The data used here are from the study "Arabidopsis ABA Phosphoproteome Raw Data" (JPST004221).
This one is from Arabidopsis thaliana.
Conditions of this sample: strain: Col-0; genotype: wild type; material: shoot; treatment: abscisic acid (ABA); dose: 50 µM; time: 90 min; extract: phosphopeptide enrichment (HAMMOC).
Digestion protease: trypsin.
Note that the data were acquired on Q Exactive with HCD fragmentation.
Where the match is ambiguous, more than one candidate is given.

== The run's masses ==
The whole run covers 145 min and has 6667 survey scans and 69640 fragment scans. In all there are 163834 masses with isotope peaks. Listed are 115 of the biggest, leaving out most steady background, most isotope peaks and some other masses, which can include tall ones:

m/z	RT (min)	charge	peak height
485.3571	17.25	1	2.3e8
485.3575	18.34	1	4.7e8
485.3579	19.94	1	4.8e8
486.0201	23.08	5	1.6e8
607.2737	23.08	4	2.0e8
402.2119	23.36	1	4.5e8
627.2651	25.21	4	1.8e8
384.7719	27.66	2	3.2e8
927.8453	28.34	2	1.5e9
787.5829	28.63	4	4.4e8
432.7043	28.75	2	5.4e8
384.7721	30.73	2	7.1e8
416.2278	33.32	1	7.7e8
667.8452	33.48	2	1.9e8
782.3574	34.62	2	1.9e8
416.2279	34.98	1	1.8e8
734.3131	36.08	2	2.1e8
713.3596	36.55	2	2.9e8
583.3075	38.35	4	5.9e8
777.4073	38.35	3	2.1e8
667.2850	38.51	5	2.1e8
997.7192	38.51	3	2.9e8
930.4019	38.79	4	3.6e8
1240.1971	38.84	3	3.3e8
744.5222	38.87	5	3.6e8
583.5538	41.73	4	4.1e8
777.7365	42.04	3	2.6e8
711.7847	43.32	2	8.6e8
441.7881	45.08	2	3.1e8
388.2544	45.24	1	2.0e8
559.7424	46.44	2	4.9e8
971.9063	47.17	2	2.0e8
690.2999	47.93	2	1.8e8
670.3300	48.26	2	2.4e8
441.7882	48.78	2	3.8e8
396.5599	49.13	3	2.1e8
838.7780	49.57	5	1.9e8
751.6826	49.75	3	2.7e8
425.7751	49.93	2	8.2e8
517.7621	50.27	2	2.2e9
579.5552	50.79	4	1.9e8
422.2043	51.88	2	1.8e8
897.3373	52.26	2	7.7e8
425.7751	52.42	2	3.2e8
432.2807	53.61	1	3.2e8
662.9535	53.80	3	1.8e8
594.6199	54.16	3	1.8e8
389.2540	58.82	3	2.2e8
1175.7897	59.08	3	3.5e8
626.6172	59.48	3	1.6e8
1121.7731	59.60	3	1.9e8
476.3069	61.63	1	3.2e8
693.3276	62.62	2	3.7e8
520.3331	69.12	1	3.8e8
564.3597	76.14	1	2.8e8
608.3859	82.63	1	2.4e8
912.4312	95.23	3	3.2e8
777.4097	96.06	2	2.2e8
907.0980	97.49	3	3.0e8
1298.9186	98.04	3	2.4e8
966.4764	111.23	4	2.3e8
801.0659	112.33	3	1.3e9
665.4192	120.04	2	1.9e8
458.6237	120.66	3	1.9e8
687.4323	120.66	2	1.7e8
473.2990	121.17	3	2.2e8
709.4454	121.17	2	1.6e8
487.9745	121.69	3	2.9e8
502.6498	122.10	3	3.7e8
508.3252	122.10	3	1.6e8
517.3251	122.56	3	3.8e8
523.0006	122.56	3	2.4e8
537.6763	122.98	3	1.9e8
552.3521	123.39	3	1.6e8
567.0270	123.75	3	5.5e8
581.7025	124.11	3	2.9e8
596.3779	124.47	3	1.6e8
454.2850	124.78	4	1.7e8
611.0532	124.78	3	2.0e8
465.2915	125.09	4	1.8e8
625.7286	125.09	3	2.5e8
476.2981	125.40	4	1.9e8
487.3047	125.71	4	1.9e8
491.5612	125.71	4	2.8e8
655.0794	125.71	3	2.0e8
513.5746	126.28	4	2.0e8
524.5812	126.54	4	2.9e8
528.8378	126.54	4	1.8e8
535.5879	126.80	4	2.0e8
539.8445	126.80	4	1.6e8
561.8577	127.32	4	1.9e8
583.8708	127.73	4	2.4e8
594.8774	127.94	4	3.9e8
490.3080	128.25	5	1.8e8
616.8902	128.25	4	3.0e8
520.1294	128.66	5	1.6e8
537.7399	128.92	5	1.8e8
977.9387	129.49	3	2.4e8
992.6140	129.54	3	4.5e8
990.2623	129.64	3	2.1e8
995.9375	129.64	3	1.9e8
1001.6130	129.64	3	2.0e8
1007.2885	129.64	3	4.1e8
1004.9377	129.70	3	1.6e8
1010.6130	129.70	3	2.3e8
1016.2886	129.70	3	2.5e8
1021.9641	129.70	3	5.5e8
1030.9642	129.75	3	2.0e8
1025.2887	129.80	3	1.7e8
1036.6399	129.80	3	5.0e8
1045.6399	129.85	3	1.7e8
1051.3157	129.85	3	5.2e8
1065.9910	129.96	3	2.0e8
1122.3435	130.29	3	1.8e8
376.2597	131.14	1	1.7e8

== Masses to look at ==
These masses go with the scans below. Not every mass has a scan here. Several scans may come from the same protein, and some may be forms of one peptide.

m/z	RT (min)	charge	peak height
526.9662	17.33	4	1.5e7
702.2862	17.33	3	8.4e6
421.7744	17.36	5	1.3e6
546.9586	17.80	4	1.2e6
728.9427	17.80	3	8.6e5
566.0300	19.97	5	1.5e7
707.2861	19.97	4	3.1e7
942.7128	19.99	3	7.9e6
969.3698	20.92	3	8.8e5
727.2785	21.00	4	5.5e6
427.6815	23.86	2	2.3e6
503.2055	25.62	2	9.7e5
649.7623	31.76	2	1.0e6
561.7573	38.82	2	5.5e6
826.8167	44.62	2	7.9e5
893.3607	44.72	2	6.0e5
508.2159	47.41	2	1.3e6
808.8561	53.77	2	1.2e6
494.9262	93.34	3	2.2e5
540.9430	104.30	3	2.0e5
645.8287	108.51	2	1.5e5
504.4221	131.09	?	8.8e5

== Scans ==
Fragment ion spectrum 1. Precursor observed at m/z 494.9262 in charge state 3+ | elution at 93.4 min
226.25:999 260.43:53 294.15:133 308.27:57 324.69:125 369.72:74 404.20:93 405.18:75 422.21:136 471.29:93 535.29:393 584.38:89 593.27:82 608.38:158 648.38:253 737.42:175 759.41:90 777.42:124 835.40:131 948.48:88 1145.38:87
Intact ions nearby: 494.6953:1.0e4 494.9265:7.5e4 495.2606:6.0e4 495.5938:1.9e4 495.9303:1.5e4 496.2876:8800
Interpretation: KS(ph)PSLLELIQM(ox)K
Confidence: 85%
Lower-ranked matches: KSPS(ph)LLELIQM(ox)K (15%)
Too few site-determining ions to place the modification firmly.
Identified fragments (best match): y2 at 294.15; y5^2+ at 324.69; y3-H2O at 404.20; y3-NH3 at 405.18; y3 at 422.21; y4-CH4SO at 471.29; y4 at 535.29; y5-CH4SO at 584.38; b5 at 593.27; b6-H3PO4 at 608.38; y5 at 648.38; b7-H3PO4 at 737.42; y6-H2O at 759.41; y6 at 777.42; b7 at 835.40; b8 at 948.48

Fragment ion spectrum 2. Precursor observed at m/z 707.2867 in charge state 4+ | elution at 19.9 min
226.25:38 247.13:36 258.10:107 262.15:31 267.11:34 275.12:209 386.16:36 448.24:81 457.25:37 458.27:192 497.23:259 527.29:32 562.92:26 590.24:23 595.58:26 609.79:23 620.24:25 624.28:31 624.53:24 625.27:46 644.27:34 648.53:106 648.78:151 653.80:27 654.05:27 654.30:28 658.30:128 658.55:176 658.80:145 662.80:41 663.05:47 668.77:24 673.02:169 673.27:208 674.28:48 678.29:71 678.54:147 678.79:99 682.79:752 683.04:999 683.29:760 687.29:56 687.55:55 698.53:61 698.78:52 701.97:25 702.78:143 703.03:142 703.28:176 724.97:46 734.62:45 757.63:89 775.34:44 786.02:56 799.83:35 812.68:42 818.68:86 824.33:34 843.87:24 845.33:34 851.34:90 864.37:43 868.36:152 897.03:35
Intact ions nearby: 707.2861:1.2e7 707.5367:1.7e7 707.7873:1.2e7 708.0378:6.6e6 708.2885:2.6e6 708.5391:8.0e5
Interpretation: HHESEYGTTHSEDRS(ph)PRDS(ph)PVSR
Confidence: 85%
Identified fragments: a2 at 247.13; y2 at 262.15; b2 at 275.12; b3-H2O at 386.16; y8-H3PO4^2+ at 448.24; y4 at 458.27; y8^2+ at 497.23; y5-H3PO4 at 527.29; b10^2+ at 590.24; y14^3+ at 595.58; y10-H3PO4^2+ at 609.79; b5 at 620.24; y5 at 625.27; y22^4+ at 673.02; y22^4+ M+1 at 673.27; parent-H3PO4^4+ at 682.79; parent-H3PO4^4+ M+1 at 683.04; parent-H3PO4^4+ M+2 at 683.29; parent-H2O^4+ at 702.78; parent-NH3^4+ at 703.03; parent-NH3^4+ M+1 at 703.28; b18^3+ at 734.62; y13-H3PO4^2+ at 775.34; y13^2+ at 824.33; y14-H3PO4^2+ at 843.87; y21^3+ at 851.34; b15-H3PO4^2+ at 868.36; y22^3+ at 897.03

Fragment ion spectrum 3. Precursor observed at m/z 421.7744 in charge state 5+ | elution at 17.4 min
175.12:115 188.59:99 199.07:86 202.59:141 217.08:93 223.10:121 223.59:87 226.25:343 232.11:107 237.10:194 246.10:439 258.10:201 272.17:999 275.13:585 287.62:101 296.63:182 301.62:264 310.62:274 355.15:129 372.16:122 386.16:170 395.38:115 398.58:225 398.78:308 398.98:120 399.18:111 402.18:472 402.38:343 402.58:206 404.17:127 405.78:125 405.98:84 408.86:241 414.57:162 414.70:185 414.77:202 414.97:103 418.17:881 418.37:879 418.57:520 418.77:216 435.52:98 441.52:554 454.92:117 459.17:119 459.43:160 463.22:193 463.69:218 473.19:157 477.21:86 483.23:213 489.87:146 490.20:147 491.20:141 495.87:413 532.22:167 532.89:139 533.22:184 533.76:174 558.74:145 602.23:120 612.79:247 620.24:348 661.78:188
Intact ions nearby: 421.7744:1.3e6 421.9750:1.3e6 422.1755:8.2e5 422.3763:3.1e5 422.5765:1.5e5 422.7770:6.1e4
Against scan 2, the neutral mass is about 721.28 Da lighter. Recurring here: that scan's b2 and b5. Moved by the same mass, divided by the ion's charge: scan 2's y13^2+ to 463.69 (y7^2+ here), y14^3+ to 355.15 (y8^3+ here).
Interpretation: HHESEYGTTHSEDRS(ph)PR
Confidence: 90%
Lower-ranked matches: HHESEYGTTHS(ph)EDRSPR (5%)
Too few site-determining ions to place the modification firmly.
Identified fragments (best match): y1 at 175.12; ES-H2O internal at 199.07; b3^2+ at 202.59; ES internal at 217.08; b4-H2O^2+ at 237.10; b4^2+ at 246.10; y2 at 272.17; b2 at 275.13; b5-H2O^2+ at 301.62; b5^2+ at 310.62; y8^3+ at 355.15; b3-H2O at 386.16; parent-H3PO4^5+ at 402.18; parent-H3PO4^5+ M+1 at 402.38; parent-H3PO4^5+ M+2 at 402.58; b3 at 404.17; y7-H3PO4^2+ at 414.70; parent-H2O^5+ at 418.17; parent-NH3^5+ at 418.37; parent-NH3^5+ M+1 at 418.57; parent-NH3^5+ M+2 at 418.77; y11^3+ at 441.52; y7^2+ at 463.69; b4-H2O at 473.19; y8-H3PO4^2+ at 483.23; b4 at 491.20; y12^3+ at 495.87; y8^2+ at 532.22; y9-H3PO4^2+ at 533.76; b5-H2O at 602.23; y11-H3PO4^2+ at 612.79; b5 at 620.24; y11^2+ at 661.78

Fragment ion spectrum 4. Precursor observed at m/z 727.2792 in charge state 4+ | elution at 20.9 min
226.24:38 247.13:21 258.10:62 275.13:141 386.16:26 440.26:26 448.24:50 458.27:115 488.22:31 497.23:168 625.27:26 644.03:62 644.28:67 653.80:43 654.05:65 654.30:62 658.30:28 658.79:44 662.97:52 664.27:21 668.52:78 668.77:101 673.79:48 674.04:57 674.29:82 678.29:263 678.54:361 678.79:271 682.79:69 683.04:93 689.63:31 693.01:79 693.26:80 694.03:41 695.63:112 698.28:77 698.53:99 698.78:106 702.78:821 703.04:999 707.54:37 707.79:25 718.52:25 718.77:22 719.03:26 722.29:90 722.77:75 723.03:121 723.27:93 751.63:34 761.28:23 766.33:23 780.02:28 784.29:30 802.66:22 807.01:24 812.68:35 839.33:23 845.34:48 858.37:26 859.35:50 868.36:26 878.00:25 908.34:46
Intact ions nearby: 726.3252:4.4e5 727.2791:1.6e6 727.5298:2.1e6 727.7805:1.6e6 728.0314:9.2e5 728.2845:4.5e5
Interpretation: HHES(ph)EYGTTHSEDRS(ph)PRDS(ph)PVSR
Confidence: 25%
Lower-ranked matches: HHESEYGTTHS(ph)EDRS(ph)PRDS(ph)PVSR (10%); HHESEY(ph)GTTHSEDRS(ph)PRDS(ph)PVSR (5%); HHESEYGTT(ph)HSEDRS(ph)PRDS(ph)PVSR (5%)
Too few site-determining ions to place the modification firmly.
Identified fragments (best match): a2 at 247.13; b2 at 275.13; b3-H2O at 386.16; y4-H2O at 440.26; y8-H3PO4^2+ at 448.24; y4 at 458.27; y8-H2O^2+ at 488.22; y8^2+ at 497.23; y5 at 625.27; y22^4+ at 693.01; y22^4+ M+1 at 693.26; parent-H3PO4^4+ at 702.78; parent-H3PO4^4+ M+1 at 703.04; y11-NH3^2+ at 707.79; y6-H2O at 722.29; parent-H2O^4+ at 722.77; parent-NH3^4+ at 723.03; y6-NH3 at 723.27; b18^3+ at 761.28; y21^3+ at 878.00; b15-H3PO4^2+ at 908.34

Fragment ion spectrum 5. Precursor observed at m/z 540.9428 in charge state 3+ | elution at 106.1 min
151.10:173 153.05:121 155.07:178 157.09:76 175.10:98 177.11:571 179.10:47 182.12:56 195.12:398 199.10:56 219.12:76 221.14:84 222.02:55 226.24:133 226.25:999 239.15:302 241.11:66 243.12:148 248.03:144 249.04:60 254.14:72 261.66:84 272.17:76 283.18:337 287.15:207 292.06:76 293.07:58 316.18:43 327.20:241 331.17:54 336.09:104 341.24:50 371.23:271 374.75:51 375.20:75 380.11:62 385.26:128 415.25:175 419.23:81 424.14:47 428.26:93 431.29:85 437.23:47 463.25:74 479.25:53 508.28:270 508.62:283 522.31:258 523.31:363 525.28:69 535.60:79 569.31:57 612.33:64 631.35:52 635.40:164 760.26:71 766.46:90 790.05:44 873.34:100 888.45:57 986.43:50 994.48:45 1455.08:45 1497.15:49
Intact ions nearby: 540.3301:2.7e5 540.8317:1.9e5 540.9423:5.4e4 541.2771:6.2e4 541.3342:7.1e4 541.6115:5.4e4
Interpretation: KDSFS(ph)DLLLHLPR
Confidence: 80%
Lower-ranked matches: KDS(ph)FSDLLLHLPR (15%)
Too few site-determining ions to place the modification firmly.
Identified fragments (best match): y4^2+ at 261.66; y2 at 272.17; y6^2+ at 374.75; y3 at 385.26; y7^2+ at 431.29; parent-H3PO4^3+ at 508.28; parent-H3PO4^3+ M+1 at 508.62; y4 at 522.31; y9-H3PO4^2+ at 523.31; y5 at 635.40; b6 at 760.26; b7 at 873.34; b8-H3PO4 at 888.45; b8 at 986.43

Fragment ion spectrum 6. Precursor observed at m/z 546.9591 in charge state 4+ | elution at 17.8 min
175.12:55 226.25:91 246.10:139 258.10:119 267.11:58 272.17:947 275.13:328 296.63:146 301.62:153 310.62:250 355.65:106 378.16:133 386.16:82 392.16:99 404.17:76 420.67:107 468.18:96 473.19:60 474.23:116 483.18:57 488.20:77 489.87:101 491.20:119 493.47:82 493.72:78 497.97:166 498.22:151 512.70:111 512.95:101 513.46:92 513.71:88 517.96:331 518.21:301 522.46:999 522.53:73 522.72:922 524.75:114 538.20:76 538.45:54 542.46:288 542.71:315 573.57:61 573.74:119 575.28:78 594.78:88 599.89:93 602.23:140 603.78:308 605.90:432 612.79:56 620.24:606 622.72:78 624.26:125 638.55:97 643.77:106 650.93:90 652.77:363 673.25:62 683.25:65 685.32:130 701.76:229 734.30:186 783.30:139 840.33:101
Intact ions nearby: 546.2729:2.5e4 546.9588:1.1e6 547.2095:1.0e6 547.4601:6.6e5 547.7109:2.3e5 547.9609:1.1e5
Relative to scan 3, the neutral mass is about 79.97 Da heavier. The peaks in common include scan 3's b2, b3, b4, b4^2+, b5, b5^2+, y1 and y2. Shifted by that mass, divided by the ion's charge: scan 3's y11^2+ to 701.76, y11^3+ to 468.18, y12^3+ to 522.53.
Interpretation: HHESEYGTTHS(ph)EDRS(ph)PR
Confidence: 70%
Lower-ranked matches: HHESEYGTT(ph)HSEDRS(ph)PR (25%)
Too few site-determining ions to place the modification firmly.
Identified fragments (best match): y1 at 175.12; b4^2+ at 246.10; HE internal at 267.11; y2 at 272.17; b2 at 275.13; b5-H2O^2+ at 301.62; b5^2+ at 310.62; y5^2+ at 355.65; b3-H2O at 386.16; b6^2+ at 392.16; b3 at 404.17; b7^2+ at 420.67; y11^3+ at 468.18; b4-H2O at 473.19; HESE internal at 483.18; b4 at 491.20; y16^4+ at 512.70; y16^4+ M+1 at 512.95; parent-H3PO4^4+ at 522.46; y12^3+ at 522.53; parent-H3PO4^4+ M+1 at 522.72; parent-H2O^4+ at 542.46; parent-NH3^4+ at 542.71; y9-H3PO4^2+ at 573.74; b5-H2O at 602.23; b5 at 620.24; y9^2+ at 622.72; y10-H3PO4^2+ at 624.26; b15^3+ at 638.55; y11-H3PO4^2+ at 652.77; y10^2+ at 673.25; y16^3+ at 683.25; y11^2+ at 701.76; y12-H3PO4^2+ at 734.30; b6 at 783.30; b7 at 840.33

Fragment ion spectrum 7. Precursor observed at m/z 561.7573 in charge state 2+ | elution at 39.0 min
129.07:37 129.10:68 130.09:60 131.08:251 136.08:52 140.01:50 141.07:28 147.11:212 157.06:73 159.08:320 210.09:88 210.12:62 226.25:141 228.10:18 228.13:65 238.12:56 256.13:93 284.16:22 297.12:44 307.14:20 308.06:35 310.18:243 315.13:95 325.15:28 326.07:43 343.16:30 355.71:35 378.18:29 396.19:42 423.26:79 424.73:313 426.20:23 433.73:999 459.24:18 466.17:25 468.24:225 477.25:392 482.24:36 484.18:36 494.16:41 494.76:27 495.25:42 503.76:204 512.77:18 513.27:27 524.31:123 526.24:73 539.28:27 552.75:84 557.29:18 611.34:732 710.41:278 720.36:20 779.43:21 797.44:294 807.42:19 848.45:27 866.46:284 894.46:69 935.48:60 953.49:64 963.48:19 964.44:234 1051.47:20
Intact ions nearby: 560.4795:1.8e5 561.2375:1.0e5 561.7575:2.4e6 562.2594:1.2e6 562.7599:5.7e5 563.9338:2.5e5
Interpretation: ASS(ph)SVSTLYK
Confidence: 99%
Identified fragments: y1-H2O at 129.10; y1-NH3 at 130.09; a2 at 131.08; immonium Y at 136.08; b2-H2O at 141.07; y1 at 147.11; b2 at 159.08; b3-H3PO4 at 228.10; b3-H2O at 308.06; y2 at 310.18; b4-H3PO4 at 315.13; b3 at 326.07; y6^2+ at 355.71; y3 at 423.26; y8-H3PO4^2+ at 433.73; y9-H3PO4^2+ at 477.25; b5-H2O at 494.16; parent-H3PO4^2+ at 512.77; y4 at 524.31; y9^2+ at 526.24; parent-H2O^2+ at 552.75; y5 at 611.34; y6 at 710.41; y7-H2O at 779.43; y7 at 797.44; y8-H3PO4 at 866.46; y9-H3PO4 at 953.49; y8 at 964.44; y9 at 1051.47

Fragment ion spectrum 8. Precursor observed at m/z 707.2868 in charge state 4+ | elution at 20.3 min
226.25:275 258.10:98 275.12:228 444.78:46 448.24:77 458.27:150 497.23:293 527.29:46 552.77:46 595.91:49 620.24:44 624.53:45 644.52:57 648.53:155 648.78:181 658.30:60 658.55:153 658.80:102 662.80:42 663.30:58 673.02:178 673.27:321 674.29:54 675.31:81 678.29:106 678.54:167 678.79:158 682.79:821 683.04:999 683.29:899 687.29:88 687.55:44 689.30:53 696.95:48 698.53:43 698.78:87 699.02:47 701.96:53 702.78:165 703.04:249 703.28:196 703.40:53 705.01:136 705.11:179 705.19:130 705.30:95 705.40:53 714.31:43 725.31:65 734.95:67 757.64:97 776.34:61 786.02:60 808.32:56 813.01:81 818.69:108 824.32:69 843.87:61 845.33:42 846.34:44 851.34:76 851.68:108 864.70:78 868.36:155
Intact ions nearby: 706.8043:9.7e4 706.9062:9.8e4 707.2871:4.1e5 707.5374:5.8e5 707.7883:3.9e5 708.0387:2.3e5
The same precursor as scan 2 and at about the same time. Recurring here: scan 2's b2, b5, y4, y8^2+, y13^2+, y21^3+ and y22^4+.
Interpretation: HHESEYGTTHSEDRS(ph)PRDS(ph)PVSR
Confidence: 80%
Lower-ranked matches: HHESEYGTTHS(ph)EDRSPRDS(ph)PVSR (5%)
Too few site-determining ions to place the modification firmly.
Identified fragments (best match): b2 at 275.12; y8-H3PO4^2+ at 448.24; y4 at 458.27; y8^2+ at 497.23; y5-H3PO4 at 527.29; b5 at 620.24; y22^4+ at 673.02; y22^4+ M+1 at 673.27; parent-H3PO4^4+ at 682.79; parent-H3PO4^4+ M+1 at 683.04; parent-H3PO4^4+ M+2 at 683.29; parent-H2O^4+ at 702.78; parent-NH3^4+ at 703.04; parent-NH3^4+ M+1 at 703.28; y20^3+ at 808.32; y13^2+ at 824.32; y14-H3PO4^2+ at 843.87; y21^3+ at 851.34; b15-H3PO4^2+ at 868.36

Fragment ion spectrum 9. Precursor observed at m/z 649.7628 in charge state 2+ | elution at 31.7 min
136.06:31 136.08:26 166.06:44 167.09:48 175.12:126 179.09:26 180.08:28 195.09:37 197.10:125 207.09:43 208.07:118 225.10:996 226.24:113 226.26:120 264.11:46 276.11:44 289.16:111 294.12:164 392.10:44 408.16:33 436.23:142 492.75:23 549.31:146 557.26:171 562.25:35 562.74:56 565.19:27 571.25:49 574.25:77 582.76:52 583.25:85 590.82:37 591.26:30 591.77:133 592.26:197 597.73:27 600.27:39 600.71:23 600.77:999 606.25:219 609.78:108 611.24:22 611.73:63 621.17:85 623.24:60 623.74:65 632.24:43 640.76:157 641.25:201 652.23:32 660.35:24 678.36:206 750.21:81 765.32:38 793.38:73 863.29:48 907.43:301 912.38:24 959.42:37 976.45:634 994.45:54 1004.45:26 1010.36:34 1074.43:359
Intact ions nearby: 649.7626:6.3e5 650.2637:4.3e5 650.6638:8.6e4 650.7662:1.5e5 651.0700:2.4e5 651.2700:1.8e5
Interpretation: SHS(ph)NDELFNR
Confidence: 99%
Identified fragments: y1 at 175.12; a2 at 197.10; b2-H2O at 207.09; b2 at 225.10; y2 at 289.16; b3-H3PO4 at 294.12; b3 at 392.10; b4-H3PO4 at 408.16; y3 at 436.23; y4 at 549.31; y9-H3PO4^2+ at 557.26; y9-NH3^2+ at 597.73; parent-H3PO4^2+ at 600.77; y9^2+ at 606.25; b5 at 621.17; parent-H2O^2+ at 640.76; parent-NH3^2+ at 641.25; b6-H3PO4 at 652.23; y5-H2O at 660.35; y5 at 678.36; b6 at 750.21; b7-H3PO4 at 765.32; y6 at 793.38; b7 at 863.29; y7 at 907.43; b8-H3PO4 at 912.38; y8-H3PO4 at 976.45; b8 at 1010.36; y8 at 1074.43

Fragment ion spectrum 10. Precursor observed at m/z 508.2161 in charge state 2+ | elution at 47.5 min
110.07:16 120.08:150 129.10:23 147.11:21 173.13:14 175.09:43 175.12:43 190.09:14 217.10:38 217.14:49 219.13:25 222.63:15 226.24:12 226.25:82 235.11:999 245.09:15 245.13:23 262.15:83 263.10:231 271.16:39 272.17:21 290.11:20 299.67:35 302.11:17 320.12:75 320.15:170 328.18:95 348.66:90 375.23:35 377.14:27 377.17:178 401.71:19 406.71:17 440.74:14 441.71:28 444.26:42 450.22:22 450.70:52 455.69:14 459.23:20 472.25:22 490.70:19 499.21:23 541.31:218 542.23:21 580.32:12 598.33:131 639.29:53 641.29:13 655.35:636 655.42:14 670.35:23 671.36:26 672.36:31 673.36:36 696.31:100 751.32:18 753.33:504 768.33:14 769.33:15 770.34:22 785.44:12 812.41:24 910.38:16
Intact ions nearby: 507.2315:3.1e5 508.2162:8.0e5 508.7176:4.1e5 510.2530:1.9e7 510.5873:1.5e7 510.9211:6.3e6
Interpretation: DFGGPS(ph)LSR
Confidence: 99%
Identified fragments: immonium F at 120.08; y1 at 175.12; y4-H3PO4^2+ at 222.63; a2 at 235.11; b2-H2O at 245.09; y2 at 262.15; b2 at 263.10; y5-H3PO4^2+ at 271.16; y6-H3PO4^2+ at 299.67; b3-H2O at 302.11; b3 at 320.12; y5^2+ at 320.15; y7-H3PO4^2+ at 328.18; y6^2+ at 348.66; y3 at 375.23; b4 at 377.14; y7^2+ at 377.17; y8-H3PO4^2+ at 401.71; y4-H3PO4 at 444.26; y8^2+ at 450.70; parent-H3PO4^2+ at 459.23; parent-H2O^2+ at 499.21; y5-H3PO4 at 541.31; y4 at 542.23; y6-H3PO4 at 598.33; y5 at 639.29; y7-H3PO4 at 655.35; y6 at 696.31; y7 at 753.33

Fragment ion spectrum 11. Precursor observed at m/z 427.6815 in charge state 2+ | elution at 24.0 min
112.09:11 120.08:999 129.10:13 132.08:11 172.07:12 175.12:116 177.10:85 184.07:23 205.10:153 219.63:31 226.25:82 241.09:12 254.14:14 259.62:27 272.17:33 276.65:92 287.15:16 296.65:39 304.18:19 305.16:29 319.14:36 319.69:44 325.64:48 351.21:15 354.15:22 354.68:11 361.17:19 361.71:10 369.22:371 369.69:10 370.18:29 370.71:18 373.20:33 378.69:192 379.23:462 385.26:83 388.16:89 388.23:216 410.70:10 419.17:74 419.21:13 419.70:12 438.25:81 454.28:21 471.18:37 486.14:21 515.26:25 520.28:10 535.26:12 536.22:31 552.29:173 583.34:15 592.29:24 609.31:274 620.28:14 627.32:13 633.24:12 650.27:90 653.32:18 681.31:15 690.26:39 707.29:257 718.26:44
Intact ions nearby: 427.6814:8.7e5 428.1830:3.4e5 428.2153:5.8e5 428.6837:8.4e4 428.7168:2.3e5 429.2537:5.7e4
Interpretation: FGNS(ph)PPR
Confidence: 99%
Identified fragments: immonium R-NH3 at 112.09; immonium F at 120.08; GN internal at 172.07; y1 at 175.12; a2 at 177.10; b2 at 205.10; y4-H3PO4^2+ at 219.63; y2 at 272.17; y5-H3PO4^2+ at 276.65; y6-H3PO4^2+ at 305.16; b3 at 319.14; y5^2+ at 325.64; y3-H2O at 351.21; y6^2+ at 354.15; y3 at 369.22; parent-H3PO4^2+ at 378.69; b4-H3PO4 at 388.16; parent-NH3^2+ at 419.17; y4-H3PO4 at 438.25; b4 at 486.14; y4 at 536.22; y5-H3PO4 at 552.29; y6-H3PO4 at 609.31; y5-NH3 at 633.24; y5 at 650.27; y6-NH3 at 690.26; y6 at 707.29

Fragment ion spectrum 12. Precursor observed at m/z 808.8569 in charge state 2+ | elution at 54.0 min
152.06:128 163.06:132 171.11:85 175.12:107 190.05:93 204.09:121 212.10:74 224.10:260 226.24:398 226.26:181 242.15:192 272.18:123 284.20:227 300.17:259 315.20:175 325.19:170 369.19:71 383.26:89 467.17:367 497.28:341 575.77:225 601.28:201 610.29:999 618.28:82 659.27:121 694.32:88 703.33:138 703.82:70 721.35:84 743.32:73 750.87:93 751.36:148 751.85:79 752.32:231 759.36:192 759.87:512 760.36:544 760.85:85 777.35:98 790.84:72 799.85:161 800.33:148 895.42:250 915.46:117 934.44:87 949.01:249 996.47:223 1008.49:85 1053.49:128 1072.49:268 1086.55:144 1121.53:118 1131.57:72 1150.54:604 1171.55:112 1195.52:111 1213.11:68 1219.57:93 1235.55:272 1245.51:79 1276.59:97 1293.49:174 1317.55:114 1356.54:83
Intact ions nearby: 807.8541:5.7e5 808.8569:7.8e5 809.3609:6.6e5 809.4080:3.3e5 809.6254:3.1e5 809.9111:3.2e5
Interpretation: LWS(ph)PGTSSSTM(ox)APAK
Confidence: 99%
Identified fragments: a2 at 272.18; b2 at 300.17; y3 at 315.20; b3-H3PO4 at 369.19; b3 at 467.17; y12^2+ at 575.77; y13-H3PO4^2+ at 610.29; y13^2+ at 659.27; y14-H3PO4^2+ at 703.33; y7 at 721.35; y14^2+ at 752.32; parent-H3PO4^2+ at 759.87; parent-H3PO4^2+ M+1 at 760.36; parent-H2O^2+ at 799.85; y9 at 895.42; y10 at 996.47; y11 at 1053.49; y12-CH4SO at 1086.55; y12 at 1150.54; y13-H3PO4 at 1219.57; y13 at 1317.55

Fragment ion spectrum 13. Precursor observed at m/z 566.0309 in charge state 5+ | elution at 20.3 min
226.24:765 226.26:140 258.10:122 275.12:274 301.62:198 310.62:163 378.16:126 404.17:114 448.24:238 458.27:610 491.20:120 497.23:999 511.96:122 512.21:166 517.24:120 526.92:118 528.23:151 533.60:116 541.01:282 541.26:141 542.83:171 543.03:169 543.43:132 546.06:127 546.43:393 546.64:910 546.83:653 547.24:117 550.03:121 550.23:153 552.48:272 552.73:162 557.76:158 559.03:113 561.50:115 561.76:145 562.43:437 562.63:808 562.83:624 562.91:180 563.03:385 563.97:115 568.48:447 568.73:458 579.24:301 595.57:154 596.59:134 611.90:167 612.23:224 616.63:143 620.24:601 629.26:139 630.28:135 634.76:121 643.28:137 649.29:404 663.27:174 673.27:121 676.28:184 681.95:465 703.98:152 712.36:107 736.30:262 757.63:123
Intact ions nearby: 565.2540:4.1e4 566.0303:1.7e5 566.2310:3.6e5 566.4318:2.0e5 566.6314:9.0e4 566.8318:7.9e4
Interpretation: HHESEYGTTHSEDRS(ph)PRDS(ph)PVSR
Confidence: 50%
Lower-ranked matches: HHESEYGTTHS(ph)EDRSPRDS(ph)PVSR (10%); HHESEYGTT(ph)HSEDRSPRDS(ph)PVSR (5%); HHESEYGT(ph)THSEDRSPRDS(ph)PVSR (5%)
Too few site-determining ions to place the modification firmly.
Identified fragments (best match): b2 at 275.12; b5-H2O^2+ at 301.62; b5^2+ at 310.62; b3 at 404.17; y8-H3PO4^2+ at 448.24; y4 at 458.27; b4 at 491.20; y8^2+ at 497.23; parent-H3PO4^5+ at 546.43; parent-H2O^5+ at 562.43; parent-NH3^5+ at 562.63; parent-NH3^5+ M+1 at 562.83; parent-NH3^5+ M+2 at 563.03; y14^3+ at 595.57; b15^3+ at 611.90; b15^3+ M+1 at 612.23; b5 at 620.24; y15^3+ at 629.26; y17^3+ at 681.95; y18^3+ at 736.30

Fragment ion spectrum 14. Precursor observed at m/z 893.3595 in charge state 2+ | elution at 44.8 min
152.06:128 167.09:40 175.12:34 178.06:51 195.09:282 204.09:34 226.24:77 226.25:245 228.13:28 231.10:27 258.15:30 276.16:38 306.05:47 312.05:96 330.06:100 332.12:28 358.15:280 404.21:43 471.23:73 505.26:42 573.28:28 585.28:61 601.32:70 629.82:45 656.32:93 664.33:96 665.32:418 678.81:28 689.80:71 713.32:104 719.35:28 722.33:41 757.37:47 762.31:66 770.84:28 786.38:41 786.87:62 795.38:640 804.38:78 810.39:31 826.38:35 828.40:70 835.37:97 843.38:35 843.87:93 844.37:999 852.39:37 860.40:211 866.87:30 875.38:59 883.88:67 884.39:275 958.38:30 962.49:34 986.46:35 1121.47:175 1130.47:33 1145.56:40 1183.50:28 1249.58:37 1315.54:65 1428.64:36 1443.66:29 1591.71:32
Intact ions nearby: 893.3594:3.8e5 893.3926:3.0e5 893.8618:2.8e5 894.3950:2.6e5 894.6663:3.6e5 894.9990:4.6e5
Interpretation: FDS(ph)INS(ph)SRDVTGAEK
Confidence: 95%
Identified fragments: y2-H2O at 258.15; y2 at 276.16; b3-H3PO4 at 332.12; y4 at 404.21; y5 at 505.26; y11-H3PO4^2+ at 573.28; y12-H3PO4^2+ at 629.82; y12^2+ at 678.81; y13-H3PO4^2+ at 713.32; y13^2+ at 762.31; y14-H3PO4^2+ at 770.84; parent-H3PO4^2+ at 844.37; y9 at 962.49; y11-H3PO4 at 1145.56

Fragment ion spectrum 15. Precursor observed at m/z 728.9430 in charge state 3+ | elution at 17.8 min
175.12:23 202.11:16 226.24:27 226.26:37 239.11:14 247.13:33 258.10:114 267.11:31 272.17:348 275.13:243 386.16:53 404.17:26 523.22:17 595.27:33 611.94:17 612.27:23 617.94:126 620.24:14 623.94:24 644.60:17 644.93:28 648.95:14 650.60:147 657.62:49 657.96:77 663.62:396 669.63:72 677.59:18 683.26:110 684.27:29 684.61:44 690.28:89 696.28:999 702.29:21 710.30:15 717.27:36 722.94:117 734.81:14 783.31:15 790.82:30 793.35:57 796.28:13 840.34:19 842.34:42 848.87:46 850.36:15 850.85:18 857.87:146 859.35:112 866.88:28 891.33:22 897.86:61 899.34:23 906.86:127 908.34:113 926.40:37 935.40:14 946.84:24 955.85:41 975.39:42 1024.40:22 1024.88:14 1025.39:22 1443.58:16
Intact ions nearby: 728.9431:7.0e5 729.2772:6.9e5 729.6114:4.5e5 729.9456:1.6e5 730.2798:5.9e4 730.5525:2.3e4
Compared with scan 3, the neutral mass is about 79.97 Da heavier. The peaks in common include scan 3's b2, b3, b5, y1 and y2.
Interpretation: HHESEYGTTHS(ph)EDRS(ph)PR
Confidence: 90%
Identified fragments: y1 at 175.12; TH internal at 239.11; a2 at 247.13; HE internal at 267.11; y2 at 272.17; b2 at 275.13; b3-H2O at 386.16; b3 at 404.17; y8-H3PO4^2+ at 523.22; y4 at 595.27; b5 at 620.24; y16^3+ at 683.26; parent-H3PO4^3+ at 696.28; y5 at 710.30; parent-H2O^3+ at 722.94; b6 at 783.31; y14-H3PO4^2+ at 842.34; y14^2+ at 891.33; y15-H3PO4^2+ at 906.86; b15-H3PO4^2+ at 908.34; y15-H2O^2+ at 946.84; y15^2+ at 955.85; y16-H3PO4^2+ at 975.39

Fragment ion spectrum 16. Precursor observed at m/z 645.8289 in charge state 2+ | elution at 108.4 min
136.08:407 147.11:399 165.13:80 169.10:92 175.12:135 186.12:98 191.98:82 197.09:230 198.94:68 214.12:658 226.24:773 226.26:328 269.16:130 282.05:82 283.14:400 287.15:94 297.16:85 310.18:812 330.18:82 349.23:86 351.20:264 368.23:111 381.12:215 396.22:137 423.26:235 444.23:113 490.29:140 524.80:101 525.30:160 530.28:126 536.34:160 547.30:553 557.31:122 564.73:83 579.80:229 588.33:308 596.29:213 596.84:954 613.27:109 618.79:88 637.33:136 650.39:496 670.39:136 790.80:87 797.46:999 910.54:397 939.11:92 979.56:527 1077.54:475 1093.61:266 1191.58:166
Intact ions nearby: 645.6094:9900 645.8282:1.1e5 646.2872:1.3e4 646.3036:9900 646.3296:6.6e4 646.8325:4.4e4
Interpretation: VNS(ph)LFNLLYK
Confidence: 99%
Identified fragments: immonium Y at 136.08; y1 at 147.11; a2 at 186.12; b2-NH3 at 197.09; b2 at 214.12; NS(ph) internal at 282.05; b3-H3PO4 at 283.14; y2 at 310.18; b3 at 381.12; b4-H3PO4 at 396.22; y3 at 423.26; y8-H3PO4^2+ at 490.29; y4 at 536.34; y9-H3PO4^2+ at 547.30; y9^2+ at 596.29; parent-H3PO4^2+ at 596.84; y5 at 650.39; y6 at 797.46; y7 at 910.54; y8-H3PO4 at 979.56; y8 at 1077.54; y9-H3PO4 at 1093.61; y9 at 1191.58

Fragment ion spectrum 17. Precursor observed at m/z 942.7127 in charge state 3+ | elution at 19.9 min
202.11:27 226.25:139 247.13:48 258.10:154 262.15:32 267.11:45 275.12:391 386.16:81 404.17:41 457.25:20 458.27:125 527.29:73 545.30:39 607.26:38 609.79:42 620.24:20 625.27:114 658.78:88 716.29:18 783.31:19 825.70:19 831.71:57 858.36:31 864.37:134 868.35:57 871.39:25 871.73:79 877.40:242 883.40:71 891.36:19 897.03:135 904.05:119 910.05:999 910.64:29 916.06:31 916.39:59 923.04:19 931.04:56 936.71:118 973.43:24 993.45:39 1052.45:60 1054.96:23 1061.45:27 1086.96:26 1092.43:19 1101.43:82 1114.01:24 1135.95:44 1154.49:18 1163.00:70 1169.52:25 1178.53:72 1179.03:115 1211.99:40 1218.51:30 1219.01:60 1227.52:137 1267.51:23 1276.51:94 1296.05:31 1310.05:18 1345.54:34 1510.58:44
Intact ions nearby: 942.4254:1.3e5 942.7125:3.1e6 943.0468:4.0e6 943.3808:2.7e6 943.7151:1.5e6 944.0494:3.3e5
The same neutral mass as scan 2, at another charge and at about the same time. Shared peaks include scan 2's b2, b5, y2, y4, y5 and y22^3+.
Interpretation: HHESEYGTTHSEDRS(ph)PRDS(ph)PVSR
Confidence: 99%
Identified fragments: a2 at 247.13; y2 at 262.15; HE internal at 267.11; b2 at 275.12; b3-H2O at 386.16; b3 at 404.17; y4 at 458.27; y5-H3PO4 at 527.29; y5-H2O at 607.26; y10-H3PO4^2+ at 609.79; b5 at 620.24; y5 at 625.27; y10^2+ at 658.78; y11^2+ at 716.29; b6 at 783.31; b15-H3PO4^2+ at 868.35; y22^3+ at 897.03; parent-H3PO4^3+ at 910.05; parent-H2O^3+ at 936.71; y17-H3PO4^2+ at 973.43; y8 at 993.45; b18-H3PO4^2+ at 1052.45; y18-H3PO4^2+ at 1054.96; b18-H2O^2+ at 1092.43; b18^2+ at 1101.43; b19-H3PO4^2+ at 1135.95; y20-H3PO4^2+ at 1163.00; y20^2+ at 1211.99; y21-H3PO4^2+ at 1227.52; y21-H2O^2+ at 1267.51; y21^2+ at 1276.51; y22-H3PO4^2+ at 1296.05; b13 at 1510.58

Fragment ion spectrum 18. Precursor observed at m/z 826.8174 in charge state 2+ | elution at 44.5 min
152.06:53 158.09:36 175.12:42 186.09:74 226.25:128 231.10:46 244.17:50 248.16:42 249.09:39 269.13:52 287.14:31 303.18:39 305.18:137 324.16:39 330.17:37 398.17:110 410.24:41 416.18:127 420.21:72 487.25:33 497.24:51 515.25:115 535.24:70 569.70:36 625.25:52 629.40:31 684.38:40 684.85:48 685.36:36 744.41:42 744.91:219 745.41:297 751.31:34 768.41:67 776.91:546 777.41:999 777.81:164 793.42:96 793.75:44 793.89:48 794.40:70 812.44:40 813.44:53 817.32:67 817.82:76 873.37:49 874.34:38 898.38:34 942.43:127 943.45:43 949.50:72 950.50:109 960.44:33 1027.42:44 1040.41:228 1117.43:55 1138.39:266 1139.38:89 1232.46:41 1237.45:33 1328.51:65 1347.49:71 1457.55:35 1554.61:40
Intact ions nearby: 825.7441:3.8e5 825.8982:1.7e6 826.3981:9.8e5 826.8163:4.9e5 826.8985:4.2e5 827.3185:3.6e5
Interpretation: NATEVPS(ph)PDYS(ph)QGK
Confidence: 80%
Lower-ranked matches: NATEVPS(ph)PDY(ph)SQGK (10%)
Too few site-determining ions to place the modification firmly.
Identified fragments (best match): a2 at 158.09; b2 at 186.09; b3-H2O at 269.13; b3 at 287.14; TEV internal at 330.17; b4-H2O at 398.17; b4 at 416.18; a5 at 487.25; b5-H2O at 497.24; b5 at 515.25; y9^2+ at 569.70; y7 at 874.34; y9-H3PO4 at 1040.41; y9 at 1138.39; y10 at 1237.45

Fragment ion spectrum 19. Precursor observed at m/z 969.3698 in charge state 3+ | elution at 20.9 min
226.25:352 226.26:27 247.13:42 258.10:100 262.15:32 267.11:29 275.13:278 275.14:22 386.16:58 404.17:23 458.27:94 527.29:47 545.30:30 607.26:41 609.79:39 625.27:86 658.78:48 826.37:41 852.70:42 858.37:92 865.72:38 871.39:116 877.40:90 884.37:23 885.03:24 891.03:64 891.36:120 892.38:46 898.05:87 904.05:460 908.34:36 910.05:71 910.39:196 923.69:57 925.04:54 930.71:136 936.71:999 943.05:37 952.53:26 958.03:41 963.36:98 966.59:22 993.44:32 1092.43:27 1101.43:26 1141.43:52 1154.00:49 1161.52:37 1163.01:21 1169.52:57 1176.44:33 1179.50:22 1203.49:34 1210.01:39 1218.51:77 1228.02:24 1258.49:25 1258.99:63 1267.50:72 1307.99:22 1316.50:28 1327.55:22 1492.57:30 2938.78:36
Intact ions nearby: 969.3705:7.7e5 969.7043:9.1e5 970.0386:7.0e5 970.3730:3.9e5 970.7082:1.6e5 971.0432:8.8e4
Interpretation: HHES(ph)EYGTTHSEDRS(ph)PRDS(ph)PVSR
Confidence: 45%
Lower-ranked matches: HHESEYGTTHS(ph)EDRS(ph)PRDS(ph)PVSR (15%); HHESEYGT(ph)THSEDRS(ph)PRDS(ph)PVSR (10%); HHESEYGTT(ph)HSEDRS(ph)PRDS(ph)PVSR (10%)
Too few site-determining ions to place the modification firmly.
Identified fragments (best match): a2 at 247.13; y2 at 262.15; HE internal at 267.11; b2 at 275.13; b3-H2O at 386.16; b3 at 404.17; y4 at 458.27; y5-H3PO4 at 527.29; y5-H2O at 607.26; y10-H3PO4^2+ at 609.79; y5 at 625.27; y10^2+ at 658.78; b15-H3PO4^2+ at 908.34; y22^3+ at 923.69; parent-H3PO4^3+ at 936.71; parent-H2O^3+ at 963.36; y8 at 993.44; b18-H3PO4^2+ at 1092.43; b18^2+ at 1141.43; y21-H3PO4^2+ at 1267.50; y21-NH3^2+ at 1307.99; y21^2+ at 1316.50; b13-H3PO4 at 1492.57

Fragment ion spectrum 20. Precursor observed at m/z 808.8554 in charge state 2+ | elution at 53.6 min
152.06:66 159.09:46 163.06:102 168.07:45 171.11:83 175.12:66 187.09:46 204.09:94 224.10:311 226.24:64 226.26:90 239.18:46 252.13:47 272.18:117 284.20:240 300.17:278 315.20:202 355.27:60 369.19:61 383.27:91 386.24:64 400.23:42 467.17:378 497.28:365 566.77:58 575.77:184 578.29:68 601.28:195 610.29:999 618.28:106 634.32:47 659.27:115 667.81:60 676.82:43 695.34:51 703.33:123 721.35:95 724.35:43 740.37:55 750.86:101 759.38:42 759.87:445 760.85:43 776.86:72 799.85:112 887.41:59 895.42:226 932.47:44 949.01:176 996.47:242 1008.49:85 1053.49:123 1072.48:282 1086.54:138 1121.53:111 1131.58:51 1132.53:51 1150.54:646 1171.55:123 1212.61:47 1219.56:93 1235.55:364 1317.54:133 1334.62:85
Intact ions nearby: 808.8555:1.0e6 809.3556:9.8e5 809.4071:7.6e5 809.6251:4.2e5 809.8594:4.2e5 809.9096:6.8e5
Same precursor as scan 12 and at about the same time. The peaks in common include scan 12's y7, y9, y10, y11, y12, y12^2+, y13 and y13^2+.
Interpretation: LWS(ph)PGTSSSTM(ox)APAK
Confidence: 99%
Identified fragments: immonium W at 159.09; a2 at 272.18; b2 at 300.17; y3 at 315.20; b3-H3PO4 at 369.19; y4 at 386.24; b3 at 467.17; y12-H2O^2+ at 566.77; y12^2+ at 575.77; y13-H3PO4^2+ at 610.29; y6 at 634.32; y13^2+ at 659.27; y14-H3PO4^2+ at 703.33; y7 at 721.35; parent-H3PO4^2+ at 759.87; parent-CH4SO^2+ at 776.86; parent-H2O^2+ at 799.85; y9 at 895.42; y10-CH4SO at 932.47; y10 at 996.47; y11 at 1053.49; y12-CH4SO at 1086.54; y12-H2O at 1132.53; y12 at 1150.54; y13-H3PO4 at 1219.56; y13 at 1317.54

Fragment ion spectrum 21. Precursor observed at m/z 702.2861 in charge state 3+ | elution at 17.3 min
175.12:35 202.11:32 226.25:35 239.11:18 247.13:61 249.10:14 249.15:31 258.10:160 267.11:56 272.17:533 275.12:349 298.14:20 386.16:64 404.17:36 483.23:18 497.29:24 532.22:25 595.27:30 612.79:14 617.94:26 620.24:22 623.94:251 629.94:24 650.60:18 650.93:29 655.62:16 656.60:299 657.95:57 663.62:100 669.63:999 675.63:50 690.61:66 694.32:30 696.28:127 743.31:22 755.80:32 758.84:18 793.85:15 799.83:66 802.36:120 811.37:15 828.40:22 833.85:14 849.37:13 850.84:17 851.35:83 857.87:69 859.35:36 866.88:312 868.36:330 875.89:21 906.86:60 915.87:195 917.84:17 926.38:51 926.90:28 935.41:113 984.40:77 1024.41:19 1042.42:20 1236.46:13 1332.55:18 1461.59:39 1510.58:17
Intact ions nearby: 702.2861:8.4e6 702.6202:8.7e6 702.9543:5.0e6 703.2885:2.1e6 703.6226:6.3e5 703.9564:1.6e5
Same neutral mass as scan 3, at another charge and at about the same time. Recurring here: that scan's b2, b3, b5, y1, y2 and y8^2+.
Interpretation: HHESEYGTTHSEDRS(ph)PR
Confidence: 99%
Identified fragments: y1 at 175.12; TH internal at 239.11; a2 at 247.13; HE-H2O internal at 249.10; y4-H3PO4^2+ at 249.15; HE internal at 267.11; y2 at 272.17; b2 at 275.12; y4^2+ at 298.14; b3-H2O at 386.16; b3 at 404.17; y8-H3PO4^2+ at 483.23; y4-H3PO4 at 497.29; y8^2+ at 532.22; y4 at 595.27; y11-H3PO4^2+ at 612.79; b5 at 620.24; y16^3+ at 656.60; parent-H3PO4^3+ at 669.63; y12-H3PO4^2+ at 694.32; parent-H2O^3+ at 696.28; y12^2+ at 743.31; b13^2+ at 755.80; y13-H3PO4^2+ at 758.84; y14-H3PO4^2+ at 802.36; y7-H3PO4 at 828.40; b14^2+ at 833.85; y14^2+ at 851.35; y15-H3PO4^2+ at 866.88; b15-H3PO4^2+ at 868.36; y15-H2O^2+ at 906.86; y15^2+ at 915.87; y7 at 926.38; y16-H3PO4^2+ at 935.41; y16^2+ at 984.40; b9-H2O at 1024.41; b9 at 1042.42; b13 at 1510.58

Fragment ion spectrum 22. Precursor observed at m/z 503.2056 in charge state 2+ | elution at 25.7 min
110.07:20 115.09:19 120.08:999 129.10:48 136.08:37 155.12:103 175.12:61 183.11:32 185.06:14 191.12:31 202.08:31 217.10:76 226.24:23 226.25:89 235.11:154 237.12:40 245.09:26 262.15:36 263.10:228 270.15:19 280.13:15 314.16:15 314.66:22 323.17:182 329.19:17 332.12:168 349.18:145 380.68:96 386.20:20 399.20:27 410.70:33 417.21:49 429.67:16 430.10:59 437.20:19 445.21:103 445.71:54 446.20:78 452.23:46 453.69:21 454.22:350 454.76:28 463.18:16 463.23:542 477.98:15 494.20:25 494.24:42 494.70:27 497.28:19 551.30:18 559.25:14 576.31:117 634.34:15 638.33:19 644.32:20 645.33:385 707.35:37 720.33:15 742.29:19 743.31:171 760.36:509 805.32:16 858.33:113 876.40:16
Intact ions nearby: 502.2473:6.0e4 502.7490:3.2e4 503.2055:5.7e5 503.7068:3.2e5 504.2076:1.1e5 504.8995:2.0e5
Interpretation: FDS(ph)INSSR
Confidence: 99%
Identified fragments: immonium F at 120.08; y1 at 175.12; NS internal at 202.08; a2 at 235.11; b2-H2O at 245.09; y2 at 262.15; b2 at 263.10; y6-H3PO4^2+ at 323.17; b3-H3PO4 at 332.12; y3 at 349.18; y7-H3PO4^2+ at 380.68; y7^2+ at 429.67; b3 at 430.10; b4-H3PO4 at 445.21; y4-NH3 at 446.20; parent-H3PO4^2+ at 454.22; y4 at 463.23; parent-H2O^2+ at 494.20; parent-NH3^2+ at 494.70; b5-H3PO4 at 559.25; y5 at 576.31; y6-H3PO4 at 645.33; y6 at 743.31; y7-H3PO4 at 760.36; y7 at 858.33

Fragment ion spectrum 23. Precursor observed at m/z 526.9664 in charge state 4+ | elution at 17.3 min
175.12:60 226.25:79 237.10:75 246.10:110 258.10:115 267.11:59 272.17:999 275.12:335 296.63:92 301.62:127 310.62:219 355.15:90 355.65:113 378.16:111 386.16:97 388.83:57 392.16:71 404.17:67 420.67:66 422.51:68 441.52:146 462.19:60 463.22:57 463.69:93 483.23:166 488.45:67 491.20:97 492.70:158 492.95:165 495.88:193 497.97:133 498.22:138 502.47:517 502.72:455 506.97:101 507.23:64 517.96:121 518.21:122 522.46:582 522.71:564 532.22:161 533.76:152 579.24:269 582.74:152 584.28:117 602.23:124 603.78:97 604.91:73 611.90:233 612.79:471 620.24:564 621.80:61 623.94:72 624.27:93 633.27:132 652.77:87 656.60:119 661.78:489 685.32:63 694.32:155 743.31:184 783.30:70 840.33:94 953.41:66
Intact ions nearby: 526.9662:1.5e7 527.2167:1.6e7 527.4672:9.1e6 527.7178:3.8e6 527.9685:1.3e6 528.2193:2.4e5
Same neutral mass as scan 21, at another charge and at about the same time. Recurring here: scan 21's b2, b3, b5, y1, y2, y8^2+, y12^2+ and y16^3+.
Interpretation: HHESEYGTTHSEDRS(ph)PR
Confidence: 95%
Identified fragments: y1 at 175.12; b4-H2O^2+ at 237.10; b4^2+ at 246.10; HE internal at 267.11; y2 at 272.17; b2 at 275.12; b5-H2O^2+ at 301.62; b5^2+ at 310.62; y8^3+ at 355.15; y5^2+ at 355.65; b3-H2O at 386.16; y9^3+ at 388.83; b6^2+ at 392.16; b3 at 404.17; b7^2+ at 420.67; y10^3+ at 422.51; y11^3+ at 441.52; b8-H2O^2+ at 462.19; y7^2+ at 463.69; y8-H3PO4^2+ at 483.23; b4 at 491.20; y16^4+ at 492.70; y16^4+ M+1 at 492.95; y12^3+ at 495.88; parent-H3PO4^4+ at 502.47; parent-H3PO4^4+ M+1 at 502.72; parent-H2O^4+ at 522.46; parent-NH3^4+ at 522.71; y8^2+ at 532.22; y9-H3PO4^2+ at 533.76; y9^2+ at 582.74; y10-H3PO4^2+ at 584.28; b5-H2O at 602.23; b15^3+ at 611.90; y11-H3PO4^2+ at 612.79; b5 at 620.24; y10^2+ at 633.27; y11-H2O^2+ at 652.77; y16^3+ at 656.60; y11^2+ at 661.78; y12-H3PO4^2+ at 694.32; y12^2+ at 743.31; b6 at 783.30; b7 at 840.33

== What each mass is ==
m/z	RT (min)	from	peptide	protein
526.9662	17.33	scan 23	HHESEYGTTHSEDRS(ph)PR	ATEH1
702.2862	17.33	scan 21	HHESEYGTTHSEDRS(ph)PR	ATEH1
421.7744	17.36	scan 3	HHESEYGTTHSEDRS(ph)PR (site uncertain)	ATEH1
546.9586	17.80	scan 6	HHESEYGTTHS(ph)EDRS(ph)PR (site uncertain)	ATEH1
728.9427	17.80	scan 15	HHESEYGTTHS(ph)EDRS(ph)PR	ATEH1
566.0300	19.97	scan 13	HHESEYGTTHSEDRS(ph)PRDS(ph)PVSR (only a guess)	ATEH1, if the peptide is right
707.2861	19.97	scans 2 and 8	HHESEYGTTHSEDRS(ph)PRDS(ph)PVSR	ATEH1
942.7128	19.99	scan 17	HHESEYGTTHSEDRS(ph)PRDS(ph)PVSR	ATEH1
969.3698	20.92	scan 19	HHES(ph)EYGTTHSEDRS(ph)PRDS(ph)PVSR (site uncertain)	ATEH1
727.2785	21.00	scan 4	HHES(ph)EYGTTHSEDRS(ph)PRDS(ph)PVSR (only a guess)	ATEH1, if the peptide is right
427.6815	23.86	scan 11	FGNS(ph)PPR	ATEH1
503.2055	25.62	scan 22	FDS(ph)INSSR	ATEH1
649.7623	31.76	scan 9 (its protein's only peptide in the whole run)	SHS(ph)NDELFNR	hypothetical protein (A0A7G2EK67) (rests on one peptide)
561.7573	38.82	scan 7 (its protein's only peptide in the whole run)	ASS(ph)SVSTLYK	CALS12 (rests on one peptide)
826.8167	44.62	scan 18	NATEVPS(ph)PDYS(ph)QGK (site uncertain)	ATEH1
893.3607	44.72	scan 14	FDS(ph)INS(ph)SRDVTGAEK	ATEH1
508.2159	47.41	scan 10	DFGGPS(ph)LSR	ATEH1
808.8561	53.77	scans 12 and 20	LWS(ph)PGTSSSTM(ox)APAK	TRF2/HOY1 PH-like domain-containing protein (A0A178V6Z0)
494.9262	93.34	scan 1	KS(ph)PSLLELIQM(ox)K (site uncertain)	TRF2/HOY1 PH-like domain-containing protein (A0A178V6Z0)
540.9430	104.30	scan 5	KDSFS(ph)DLLLHLPR (site uncertain)	TRF2/HOY1 PH-like domain-containing protein (A0A178V6Z0)
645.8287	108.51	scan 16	VNS(ph)LFNLLYK	TRF2/HOY1 PH-like domain-containing protein (A0A178V6Z0)
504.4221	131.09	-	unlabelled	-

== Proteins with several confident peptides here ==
- Scans 1, 5, 12, 16 and 20: 4 peptides of TRF2/HOY1 PH-like domain-containing protein (AXX17_At4g35270, A0A178V6Z0). These scans cover residues 48-62, 78-89, 493-502 and 561-573 of its 594 residues.
- Scans 2, 3, 6, 8, 10, 11, 14, 15, 17, 18, 19, 21, 22 and 23: 7 peptides of Calcium-binding EF hand family protein (ATEH1, Q9LM78). These scans cover residues 759-795, 875-881, 937-951 and 963-971 of its 1019 residues. Scans 4 and 13 may belong here too.